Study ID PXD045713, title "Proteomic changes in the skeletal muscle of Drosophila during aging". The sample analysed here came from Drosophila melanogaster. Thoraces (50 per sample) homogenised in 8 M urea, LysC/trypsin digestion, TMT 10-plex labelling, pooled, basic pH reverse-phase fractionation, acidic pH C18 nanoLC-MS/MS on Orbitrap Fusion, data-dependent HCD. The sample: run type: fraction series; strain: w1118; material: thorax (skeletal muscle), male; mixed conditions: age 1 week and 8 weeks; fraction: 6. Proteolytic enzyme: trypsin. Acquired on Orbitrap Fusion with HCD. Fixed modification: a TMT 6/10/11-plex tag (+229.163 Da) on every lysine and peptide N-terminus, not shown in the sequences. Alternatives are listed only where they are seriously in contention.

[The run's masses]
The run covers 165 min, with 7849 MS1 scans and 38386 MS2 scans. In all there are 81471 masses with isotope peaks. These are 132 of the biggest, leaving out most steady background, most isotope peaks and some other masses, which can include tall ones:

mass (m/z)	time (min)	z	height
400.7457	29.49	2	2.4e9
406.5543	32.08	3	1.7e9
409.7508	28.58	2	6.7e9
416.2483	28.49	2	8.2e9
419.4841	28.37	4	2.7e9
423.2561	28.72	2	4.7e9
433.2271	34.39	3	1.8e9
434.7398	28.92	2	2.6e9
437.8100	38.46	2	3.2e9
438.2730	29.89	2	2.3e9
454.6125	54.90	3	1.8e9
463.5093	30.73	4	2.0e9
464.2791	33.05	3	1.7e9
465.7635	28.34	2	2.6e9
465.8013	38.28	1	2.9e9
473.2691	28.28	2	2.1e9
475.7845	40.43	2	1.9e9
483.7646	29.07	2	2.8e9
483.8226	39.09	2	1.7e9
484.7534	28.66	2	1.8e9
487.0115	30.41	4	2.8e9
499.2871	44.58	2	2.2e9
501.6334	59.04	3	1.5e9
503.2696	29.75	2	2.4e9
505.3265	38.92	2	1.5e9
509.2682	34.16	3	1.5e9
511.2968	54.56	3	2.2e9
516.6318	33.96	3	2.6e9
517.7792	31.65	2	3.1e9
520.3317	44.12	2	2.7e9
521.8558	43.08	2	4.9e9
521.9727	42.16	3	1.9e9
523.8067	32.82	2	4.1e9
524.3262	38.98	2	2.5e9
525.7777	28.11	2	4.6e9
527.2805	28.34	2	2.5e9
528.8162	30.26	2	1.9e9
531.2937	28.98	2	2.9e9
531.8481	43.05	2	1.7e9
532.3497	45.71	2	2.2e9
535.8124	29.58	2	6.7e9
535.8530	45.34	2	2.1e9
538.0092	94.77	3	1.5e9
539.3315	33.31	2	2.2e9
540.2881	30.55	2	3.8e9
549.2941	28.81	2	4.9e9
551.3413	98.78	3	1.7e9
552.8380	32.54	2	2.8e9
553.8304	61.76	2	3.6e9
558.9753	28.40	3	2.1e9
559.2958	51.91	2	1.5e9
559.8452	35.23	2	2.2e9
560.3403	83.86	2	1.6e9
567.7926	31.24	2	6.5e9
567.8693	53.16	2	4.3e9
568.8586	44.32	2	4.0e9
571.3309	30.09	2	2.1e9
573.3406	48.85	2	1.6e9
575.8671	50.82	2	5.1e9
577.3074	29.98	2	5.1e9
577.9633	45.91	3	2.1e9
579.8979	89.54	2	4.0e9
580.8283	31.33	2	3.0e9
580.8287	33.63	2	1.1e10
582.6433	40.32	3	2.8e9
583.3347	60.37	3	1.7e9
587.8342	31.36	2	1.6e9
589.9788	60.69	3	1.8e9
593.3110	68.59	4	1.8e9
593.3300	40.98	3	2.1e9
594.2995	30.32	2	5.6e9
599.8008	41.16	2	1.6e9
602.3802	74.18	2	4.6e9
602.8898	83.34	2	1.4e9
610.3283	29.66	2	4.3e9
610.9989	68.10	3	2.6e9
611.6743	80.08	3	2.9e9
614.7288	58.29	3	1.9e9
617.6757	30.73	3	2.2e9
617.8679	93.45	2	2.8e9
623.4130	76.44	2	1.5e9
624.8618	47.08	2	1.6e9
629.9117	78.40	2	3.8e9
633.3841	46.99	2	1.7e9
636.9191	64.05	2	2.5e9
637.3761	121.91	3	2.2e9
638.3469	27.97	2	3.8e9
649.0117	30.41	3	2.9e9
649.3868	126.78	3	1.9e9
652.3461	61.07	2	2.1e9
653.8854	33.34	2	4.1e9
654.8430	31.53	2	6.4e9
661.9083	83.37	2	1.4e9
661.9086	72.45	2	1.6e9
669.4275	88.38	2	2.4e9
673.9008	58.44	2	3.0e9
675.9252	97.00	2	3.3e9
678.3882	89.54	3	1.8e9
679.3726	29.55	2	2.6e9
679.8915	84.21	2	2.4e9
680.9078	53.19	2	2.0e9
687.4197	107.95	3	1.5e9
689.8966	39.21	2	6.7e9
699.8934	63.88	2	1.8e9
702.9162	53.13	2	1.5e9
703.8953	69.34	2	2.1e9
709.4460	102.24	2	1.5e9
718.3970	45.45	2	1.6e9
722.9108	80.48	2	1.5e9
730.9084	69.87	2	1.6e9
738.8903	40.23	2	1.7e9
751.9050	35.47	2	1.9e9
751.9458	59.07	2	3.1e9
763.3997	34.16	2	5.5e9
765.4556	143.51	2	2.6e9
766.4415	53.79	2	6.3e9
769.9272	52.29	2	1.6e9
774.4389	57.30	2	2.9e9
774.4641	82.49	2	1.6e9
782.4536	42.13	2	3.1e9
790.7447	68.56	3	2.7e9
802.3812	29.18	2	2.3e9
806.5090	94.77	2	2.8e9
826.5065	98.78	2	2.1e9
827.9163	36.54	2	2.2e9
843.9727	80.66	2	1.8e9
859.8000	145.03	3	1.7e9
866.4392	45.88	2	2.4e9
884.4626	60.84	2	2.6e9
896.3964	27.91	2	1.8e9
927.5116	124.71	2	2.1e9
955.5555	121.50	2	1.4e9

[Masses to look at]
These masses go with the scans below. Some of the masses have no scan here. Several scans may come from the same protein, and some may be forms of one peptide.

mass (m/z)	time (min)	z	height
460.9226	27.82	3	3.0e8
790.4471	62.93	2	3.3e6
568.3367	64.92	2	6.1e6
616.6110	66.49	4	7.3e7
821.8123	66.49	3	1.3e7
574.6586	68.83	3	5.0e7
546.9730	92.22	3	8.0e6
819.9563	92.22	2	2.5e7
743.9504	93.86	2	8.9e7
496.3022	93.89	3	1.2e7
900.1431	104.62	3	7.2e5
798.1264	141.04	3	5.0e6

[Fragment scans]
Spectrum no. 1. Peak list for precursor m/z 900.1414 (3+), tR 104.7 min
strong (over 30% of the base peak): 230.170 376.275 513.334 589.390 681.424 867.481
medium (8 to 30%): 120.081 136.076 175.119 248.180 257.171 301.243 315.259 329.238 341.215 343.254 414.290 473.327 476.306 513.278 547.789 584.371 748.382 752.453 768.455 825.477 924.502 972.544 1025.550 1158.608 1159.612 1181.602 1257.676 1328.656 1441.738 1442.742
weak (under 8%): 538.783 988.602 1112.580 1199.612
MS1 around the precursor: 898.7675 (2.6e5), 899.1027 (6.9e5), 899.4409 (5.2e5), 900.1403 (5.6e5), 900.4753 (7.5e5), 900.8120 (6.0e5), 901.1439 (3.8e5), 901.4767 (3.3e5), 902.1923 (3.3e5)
Fragment ions:
* 120.081 = imm(F)
* 136.076 = imm(Y)
* 230.170 = cleaved tag
* 257.171 = y2++
* 301.243 = a1+
* 329.238 = b1+
* 341.215 = y4++
* 376.275 = y1+
* 476.306 = b2+
* 513.334 = y2+
* 584.371 = y3+
* 589.390 = b3+
* 681.424 = y4+
* 752.453 = b4+
* 768.455 = y5+
* 825.477 = y6+
* 867.481 = b5+
* 924.502 = b6+
* 972.544 = y7+
* 1025.550 = b7+
* 1112.580 = b8+
* 1158.608 = y9+
* 1159.612 = y9+ isotope
* 1181.602 = b9-H2O+
* 1199.612 = b9+
* 1257.676 = y10+
* 1328.656 = b10+
* 1441.738 = b11+
* 1442.742 = b11+ isotope
Peptide call: VFLYDGTSSELVGEFGSPAHK
Estimated probability: 0.99
Source protein: Actin-interacting protein 1 (flr, Q9VU68)

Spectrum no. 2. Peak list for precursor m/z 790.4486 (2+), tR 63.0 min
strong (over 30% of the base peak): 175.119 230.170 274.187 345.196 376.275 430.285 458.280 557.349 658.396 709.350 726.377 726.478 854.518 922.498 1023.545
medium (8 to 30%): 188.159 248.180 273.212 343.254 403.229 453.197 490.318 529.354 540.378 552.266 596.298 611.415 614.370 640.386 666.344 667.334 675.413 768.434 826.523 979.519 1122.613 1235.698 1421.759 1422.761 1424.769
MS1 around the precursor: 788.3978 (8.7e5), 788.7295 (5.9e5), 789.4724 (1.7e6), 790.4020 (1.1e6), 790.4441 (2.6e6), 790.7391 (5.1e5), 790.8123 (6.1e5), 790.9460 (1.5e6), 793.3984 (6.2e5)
Fragment ions:
* 175.119 = y1+
* 230.170 = cleaved tag
* 274.187 = y2+
* 345.196 = b1+
* 403.229 = y3+
* 430.285 = a2+
* 453.197 = internal-PPEE
* 458.280 = b2+
* 529.354 = a3+
* 552.266 = internal-PPEEV
* 557.349 = b3+
* 640.386 = b4-H2O+
* 658.396 = b4+
* 709.350 = y6-NH3+
* 726.377 = y6+
* 826.523 = a6+
* 854.518 = b6+
* 922.498 = y8+
* 1023.545 = y9+
* 1122.613 = y10+
* 1235.698 = y11+
Peptide call: DIVTPVPPEEVR
Estimated probability: 0.99
Source protein: Calcium-dependent secretion activator (Cadps, Q9NHE5)

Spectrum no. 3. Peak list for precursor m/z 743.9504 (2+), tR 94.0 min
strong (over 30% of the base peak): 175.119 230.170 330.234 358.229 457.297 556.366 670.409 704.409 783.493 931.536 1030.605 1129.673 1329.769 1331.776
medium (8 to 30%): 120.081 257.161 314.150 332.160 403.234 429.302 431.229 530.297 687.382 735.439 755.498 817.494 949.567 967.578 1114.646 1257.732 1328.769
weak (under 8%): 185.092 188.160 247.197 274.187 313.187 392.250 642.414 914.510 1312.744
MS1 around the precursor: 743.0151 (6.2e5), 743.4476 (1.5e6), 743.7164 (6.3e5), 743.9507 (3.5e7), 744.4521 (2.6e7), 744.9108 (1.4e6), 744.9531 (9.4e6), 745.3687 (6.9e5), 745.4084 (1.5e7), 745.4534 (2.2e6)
Fragment ions:
* 120.081 = imm(F)
* 175.119 = y1+
* 185.092 = internal-PS
* 230.170 = cleaved tag
* 257.161 = y2-NH3+
* 274.187 = y2+
* 313.187 = internal-VVN
* 314.150 = internal-PSF-H2O
* 330.234 = a1+
* 332.160 = internal-PSF
* 358.229 = b1+
* 429.302 = a2+
* 431.229 = internal-PSFV
* 457.297 = b2+
* 530.297 = internal-PSFVV
* 556.366 = b3+
* 642.414 = a4+
* 670.409 = b4+
* 687.382 = y6-NH3+
* 704.409 = y6+
* 735.439 = p-NH3++
* 755.498 = a5+
* 783.493 = b5+
* 817.494 = y7+
* 914.510 = y8-NH3+
* 931.536 = y8+
* 949.567 = b7-H2O+
* 967.578 = b7+
* 1030.605 = y9+
* 1114.646 = b8+
* 1129.673 = y10+
Peptide call: QVVNIPSFVVR
Estimated probability: 0.99
Source protein: Small ribosomal subunit protein uS4 (RpS9, P55935)

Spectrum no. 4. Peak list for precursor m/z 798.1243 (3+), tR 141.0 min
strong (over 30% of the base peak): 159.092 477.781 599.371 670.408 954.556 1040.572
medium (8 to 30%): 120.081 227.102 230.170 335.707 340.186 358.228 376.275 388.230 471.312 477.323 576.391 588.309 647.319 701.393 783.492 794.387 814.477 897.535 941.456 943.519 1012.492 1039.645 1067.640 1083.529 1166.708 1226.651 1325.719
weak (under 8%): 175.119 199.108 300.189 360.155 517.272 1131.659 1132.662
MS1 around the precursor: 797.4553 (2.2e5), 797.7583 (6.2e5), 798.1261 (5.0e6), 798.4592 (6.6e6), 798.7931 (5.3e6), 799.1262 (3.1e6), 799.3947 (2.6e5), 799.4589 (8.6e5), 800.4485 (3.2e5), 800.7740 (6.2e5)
Fragment ions:
* 159.092 = imm(W)
* 175.119 = y1+
* 199.108 = internal-PE-CO
* 227.102 = internal-PE
* 230.170 = cleaved tag
* 340.186 = internal-PEL
* 358.228 = b1+
* 388.230 = y3+
* 471.312 = b2+
* 517.272 = y4+
* 588.309 = y5+
* 599.371 = b3+
* 670.408 = b4+
* 701.393 = y6+
* 783.492 = b5+
* 814.477 = y7+
* 897.535 = b6+
* 943.519 = y8+
* 954.556 = b7+
* 1039.645 = a8+
* 1040.572 = y9+
* 1067.640 = b8+
* 1166.708 = b9+
* 1226.651 = y10+
* 1325.719 = y11+
Peptide call: QLQALNGIVWPELIAEVNR
Estimated probability: 0.99
Source protein: Bifunctional coenzyme A synthase (Q29QT3)
Looks chimeric with: STNDFFAALPFDM[+15.9949]LVTK, charge 3, m/z 797.76; its peaks: y1+ 376.275, y2+ 477.323, y3+ 576.391, b4+ 647.319, b5+ 794.387, b6+ 941.456, b7+ 1012.492, b8+ 1083.529

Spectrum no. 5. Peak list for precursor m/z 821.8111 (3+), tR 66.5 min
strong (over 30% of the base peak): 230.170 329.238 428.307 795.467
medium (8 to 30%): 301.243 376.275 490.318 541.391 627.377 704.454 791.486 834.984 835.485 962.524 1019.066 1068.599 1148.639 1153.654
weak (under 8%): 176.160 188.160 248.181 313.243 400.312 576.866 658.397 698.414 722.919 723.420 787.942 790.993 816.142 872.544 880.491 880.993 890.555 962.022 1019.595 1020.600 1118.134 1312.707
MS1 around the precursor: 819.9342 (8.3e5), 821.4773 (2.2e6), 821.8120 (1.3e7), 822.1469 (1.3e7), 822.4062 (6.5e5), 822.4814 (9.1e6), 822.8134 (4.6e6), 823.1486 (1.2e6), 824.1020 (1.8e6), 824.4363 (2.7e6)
Fragment ions:
* 230.170 = cleaved tag
* 301.243 = a1+
* 329.238 = b1+
* 376.275 = y1+
* 400.312 = a2+
* 428.307 = b2+
* 490.318 = y2+
* 541.391 = b3+
* 576.866 = y6++
* 627.377 = y3+
* 658.397 = y7++
* 698.414 = y4+
* 704.454 = b4+
* 722.919 = y8++
* 723.420 = y8++ isotope
* 791.486 = b5+
* 795.467 = y5+
* 816.142 = p-NH3+++
* 834.984 = b10++
* 835.485 = b10++ isotope
* 872.544 = b6-H2O+
* 880.491 = y11++
* 880.993 = y11++ isotope
* 890.555 = b6+
* 962.022 = y12++
* 1019.595 = b7+
* 1020.600 = b7+ isotope
* 1148.639 = b8+
Peptide call: VVLYSVEEYKPAHNK
Estimated probability: 0.99
Source protein: Actin-interacting protein 1 (flr, Q9VU68)

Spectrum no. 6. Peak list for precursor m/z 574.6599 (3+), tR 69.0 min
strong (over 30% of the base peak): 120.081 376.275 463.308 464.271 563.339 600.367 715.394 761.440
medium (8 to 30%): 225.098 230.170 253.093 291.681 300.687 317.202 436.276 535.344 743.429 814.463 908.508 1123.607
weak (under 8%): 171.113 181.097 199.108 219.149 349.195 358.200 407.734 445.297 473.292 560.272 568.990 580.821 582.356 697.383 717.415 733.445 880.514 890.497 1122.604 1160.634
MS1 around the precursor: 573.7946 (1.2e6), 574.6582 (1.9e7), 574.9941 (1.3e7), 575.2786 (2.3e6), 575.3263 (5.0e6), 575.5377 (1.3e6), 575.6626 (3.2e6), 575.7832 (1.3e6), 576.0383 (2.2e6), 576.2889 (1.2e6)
Fragment ions:
* 120.081 = imm(F)
* 171.113 = internal-PT-CO
* 181.097 = internal-PT-H2O
* 199.108 = internal-PT
* 225.098 = internal-HS
* 230.170 = cleaved tag
* 253.093 = internal-DH
* 291.681 = y3-H2O++
* 300.687 = y3++
* 317.202 = b1+
* 349.195 = y4-H2O++
* 358.200 = y4++
* 376.275 = y1+
* 407.734 = y5++
* 436.276 = a2+
* 445.297 = y2-H2O+
* 463.308 = y2+
* 464.271 = b2+
* 535.344 = a3+
* 560.272 = internal-PTFVD
* 563.339 = b3+
* 582.356 = y3-H2O+
* 600.367 = y3+
* 697.383 = y4-H2O+
* 715.394 = y4+
* 733.445 = a5+
* 743.429 = b5-H2O+
* 761.440 = b5+
* 814.463 = y5+
* 880.514 = a6+
* 890.497 = b6-H2O+
* 908.508 = b6+
* 1122.604 = b8+
* 1123.607 = b8+ isotope
Peptide call: SFVPTFVDHSK
Estimated probability: 0.99
Source protein: Cytochrome P450 4g1 (Cyp4g1, Q9V3S0)

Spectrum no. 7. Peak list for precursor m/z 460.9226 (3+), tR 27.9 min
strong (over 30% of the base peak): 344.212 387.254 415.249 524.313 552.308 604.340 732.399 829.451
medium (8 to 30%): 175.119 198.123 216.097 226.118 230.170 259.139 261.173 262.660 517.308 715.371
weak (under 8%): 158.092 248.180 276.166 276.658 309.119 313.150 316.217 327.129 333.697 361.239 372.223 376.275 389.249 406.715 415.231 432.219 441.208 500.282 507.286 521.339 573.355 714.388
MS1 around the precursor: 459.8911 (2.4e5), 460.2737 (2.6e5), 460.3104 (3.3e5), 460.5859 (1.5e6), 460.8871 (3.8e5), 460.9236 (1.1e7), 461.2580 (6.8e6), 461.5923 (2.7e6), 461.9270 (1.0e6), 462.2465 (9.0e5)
Fragment ions:
* 158.092 = y1-NH3+
* 175.119 = y1+
* 198.123 = internal-PQ-CO
* 216.097 = internal-QS
* 226.118 = internal-PQ
* 230.170 = cleaved tag
* 259.139 = y2-NH3+
* 276.166 = y2+
* 276.658 = b3++
* 313.150 = internal-PQS
* 316.217 = a1+
* 344.212 = b1+
* 372.223 = y3-NH3+
* 387.254 = a2+
* 389.249 = y3+
* 406.715 = y7-NH3++
* 415.231 = y7++
* 415.249 = b2+
* 441.208 = internal-PQSQ
* 500.282 = y4-NH3+
* 517.308 = y4+
* 524.313 = a3+
* 552.308 = b3+
* 604.340 = y5+
* 714.388 = y6-H2O+
* 715.371 = y6-NH3+
* 732.399 = y6+
* 829.451 = y7+
Peptide call: NAHPQSQITR
Estimated probability: 0.99
Source protein: Actin-interacting protein 1 (flr, Q9VU68)

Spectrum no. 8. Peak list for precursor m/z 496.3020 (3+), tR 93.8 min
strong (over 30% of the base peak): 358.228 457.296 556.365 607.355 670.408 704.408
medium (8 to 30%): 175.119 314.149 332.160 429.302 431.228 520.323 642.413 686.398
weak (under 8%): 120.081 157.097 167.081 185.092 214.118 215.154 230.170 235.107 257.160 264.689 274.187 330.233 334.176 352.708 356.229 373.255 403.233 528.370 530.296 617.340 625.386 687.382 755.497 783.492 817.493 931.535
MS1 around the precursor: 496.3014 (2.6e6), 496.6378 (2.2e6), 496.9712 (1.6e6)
Same neutral mass as scan 3, at another charge and at about the same time. Shared peaks include that scan's b3+, b4+, b5+, y1+, y2+, y6+, y7+ and y8+.
Fragment ions:
* 120.081 = imm(F)
* 157.097 = internal-PS-CO
* 167.081 = internal-PS-H2O
* 175.119 = y1+
* 185.092 = internal-PS
* 214.118 = internal-VN
* 230.170 = cleaved tag
* 235.107 = internal-SF
* 257.160 = y2-NH3+
* 274.187 = y2+
* 314.149 = internal-PSF-H2O
* 330.233 = a1+
* 332.160 = internal-PSF
* 334.176 = internal-SFV
* 352.708 = y6++
* 356.229 = y3-NH3+
* 358.228 = b1+
* 373.255 = y3+
* 429.302 = a2+
* 431.228 = internal-PSFV
* 457.296 = b2+
* 520.323 = y4+
* 528.370 = a3+
* 530.296 = internal-PSFVV
* 556.365 = b3+
* 607.355 = y5+
* 642.413 = a4+
* 670.408 = b4+
* 686.398 = y6-H2O+
* 687.382 = y6-NH3+
* 704.408 = y6+
* 755.497 = a5+
* 783.492 = b5+
* 817.493 = y7+
* 931.535 = y8+
Peptide call: QVVNIPSFVVR
Estimated probability: 0.99
Source protein: Small ribosomal subunit protein uS4 (RpS9, P55935)

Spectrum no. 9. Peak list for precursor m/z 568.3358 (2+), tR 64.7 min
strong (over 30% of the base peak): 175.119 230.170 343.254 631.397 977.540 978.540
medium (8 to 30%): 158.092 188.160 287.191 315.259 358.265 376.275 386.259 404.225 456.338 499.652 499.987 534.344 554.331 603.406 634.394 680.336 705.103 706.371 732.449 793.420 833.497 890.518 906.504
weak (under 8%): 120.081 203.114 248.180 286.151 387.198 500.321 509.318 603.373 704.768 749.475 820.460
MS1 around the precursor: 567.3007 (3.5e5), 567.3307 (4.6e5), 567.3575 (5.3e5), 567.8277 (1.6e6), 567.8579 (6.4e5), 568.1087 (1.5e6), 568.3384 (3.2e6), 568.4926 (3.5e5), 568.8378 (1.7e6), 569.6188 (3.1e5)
Fragment ions:
* 120.081 = imm(F)
* 158.092 = y1-NH3+
* 175.119 = y1+
* 230.170 = cleaved tag
* 286.151 = y3-NH3+
* 315.259 = a1+
* 343.254 = b1+
* 387.198 = y4-NH3+
* 404.225 = y4+
* 456.338 = b2+
* 603.406 = b3+
* 680.336 = y6+
* 732.449 = b4+
* 793.420 = y7+
* 833.497 = b5+
* 890.518 = b6+
Peptide call: LIFETGAR
Estimated probability: 0.99
Source protein: Uncharacterized protein, isoform A (Srg3, Q9VSZ0)

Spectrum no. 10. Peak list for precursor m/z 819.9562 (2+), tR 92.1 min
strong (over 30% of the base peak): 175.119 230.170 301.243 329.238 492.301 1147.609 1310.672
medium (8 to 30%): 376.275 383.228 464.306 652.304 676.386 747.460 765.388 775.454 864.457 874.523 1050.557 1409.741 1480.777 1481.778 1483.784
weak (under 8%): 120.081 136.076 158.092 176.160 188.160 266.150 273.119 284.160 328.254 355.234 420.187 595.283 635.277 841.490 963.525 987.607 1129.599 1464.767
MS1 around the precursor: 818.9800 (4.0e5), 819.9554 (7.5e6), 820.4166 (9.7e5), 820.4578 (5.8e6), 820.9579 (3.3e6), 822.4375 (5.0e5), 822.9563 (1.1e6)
Fragment ions:
* 120.081 = imm(F)
* 136.076 = imm(Y)
* 158.092 = y1-NH3+
* 175.119 = y1+
* 230.170 = cleaved tag
* 266.150 = internal-PSV-H2O
* 273.119 = y2-NH3+
* 284.160 = internal-PSV
* 301.243 = a1+
* 329.238 = b1+
* 383.228 = internal-PSVV
* 420.187 = y3-NH3+
* 464.306 = a2+
* 492.301 = b2+
* 595.283 = y5+
* 635.277 = y6-NH3+
* 652.304 = y6+
* 676.386 = b4+
* 747.460 = a5+
* 765.388 = y7+
* 775.454 = b5+
* 864.457 = y8+
* 874.523 = b6+
* 963.525 = y9+
* 987.607 = b7+
* 1050.557 = y10+
* 1129.599 = y11-H2O+
* 1147.609 = y11+
* 1310.672 = y12+
Peptide call: VYPSVVLGGTFDR
Estimated probability: 0.99
Source protein: Bifunctional coenzyme A synthase (Q29QT3)

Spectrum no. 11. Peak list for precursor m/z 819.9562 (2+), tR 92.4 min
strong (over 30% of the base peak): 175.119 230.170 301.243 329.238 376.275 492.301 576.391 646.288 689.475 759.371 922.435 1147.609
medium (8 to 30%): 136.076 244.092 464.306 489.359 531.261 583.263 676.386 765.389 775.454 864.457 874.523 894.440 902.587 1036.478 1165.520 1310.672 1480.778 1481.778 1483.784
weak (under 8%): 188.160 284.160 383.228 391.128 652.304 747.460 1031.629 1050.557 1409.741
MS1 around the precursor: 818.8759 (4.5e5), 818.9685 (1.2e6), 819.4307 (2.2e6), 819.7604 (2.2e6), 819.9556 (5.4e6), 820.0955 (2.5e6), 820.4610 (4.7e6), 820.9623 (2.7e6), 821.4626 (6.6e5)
The same precursor as scan 10 and at about the same time. Shared peaks include scan 10's b6+, y1+, y6+, y7+, y8+, y10+, y11+ and y12+.
Fragment ions:
* 136.076 = imm(Y)
* 175.119 = y1+
* 230.170 = cleaved tag
* 284.160 = internal-PSV
* 301.243 = a1+
* 329.238 = b1+
* 383.228 = internal-PSVV
* 464.306 = a2+
* 492.301 = b2+
* 652.304 = y6+
* 676.386 = b4+
* 747.460 = a5+
* 765.389 = y7+
* 775.454 = b5+
* 864.457 = y8+
* 874.523 = b6+
* 1050.557 = y10+
* 1147.609 = y11+
* 1310.672 = y12+
Peptide call: VYPSVVLGGTFDR
Estimated probability: 0.99
Source protein: Bifunctional coenzyme A synthase (Q29QT3)

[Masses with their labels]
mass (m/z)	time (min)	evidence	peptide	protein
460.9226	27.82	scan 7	NAHPQSQITR	flr
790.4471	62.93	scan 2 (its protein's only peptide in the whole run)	DIVTPVPPEEVR	Cadps (rests on one peptide)
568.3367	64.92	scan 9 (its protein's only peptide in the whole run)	LIFETGAR	Srg3 (rests on one peptide)
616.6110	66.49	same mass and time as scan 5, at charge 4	VVLYSVEEYKPAHNK	flr
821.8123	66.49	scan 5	VVLYSVEEYKPAHNK	flr
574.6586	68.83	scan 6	SFVPTFVDHSK	Cyp4g1
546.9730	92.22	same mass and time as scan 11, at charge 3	VYPSVVLGGTFDR	Bifunctional coenzyme A synthase (Q29QT3)
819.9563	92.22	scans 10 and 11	VYPSVVLGGTFDR	Bifunctional coenzyme A synthase (Q29QT3)
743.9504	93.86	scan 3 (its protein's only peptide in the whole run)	QVVNIPSFVVR	RpS9 (rests on one peptide)
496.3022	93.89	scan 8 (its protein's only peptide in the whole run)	QVVNIPSFVVR	RpS9 (rests on one peptide)
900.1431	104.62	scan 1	VFLYDGTSSELVGEFGSPAHK	flr
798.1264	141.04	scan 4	QLQALNGIVWPELIAEVNR	Bifunctional coenzyme A synthase (Q29QT3)

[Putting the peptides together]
- Scans 1, 5 and 7: 3 peptides of Actin-interacting protein 1 (flr, Q9VU68). These scans cover residues 219-239, 513-527 and 573-582 of its 608 residues.
- Scans 4, 10 and 11: 2 peptides of Bifunctional coenzyme A synthase (Q29QT3). These scans cover residues 154-166 and 400-418 of its 529 residues.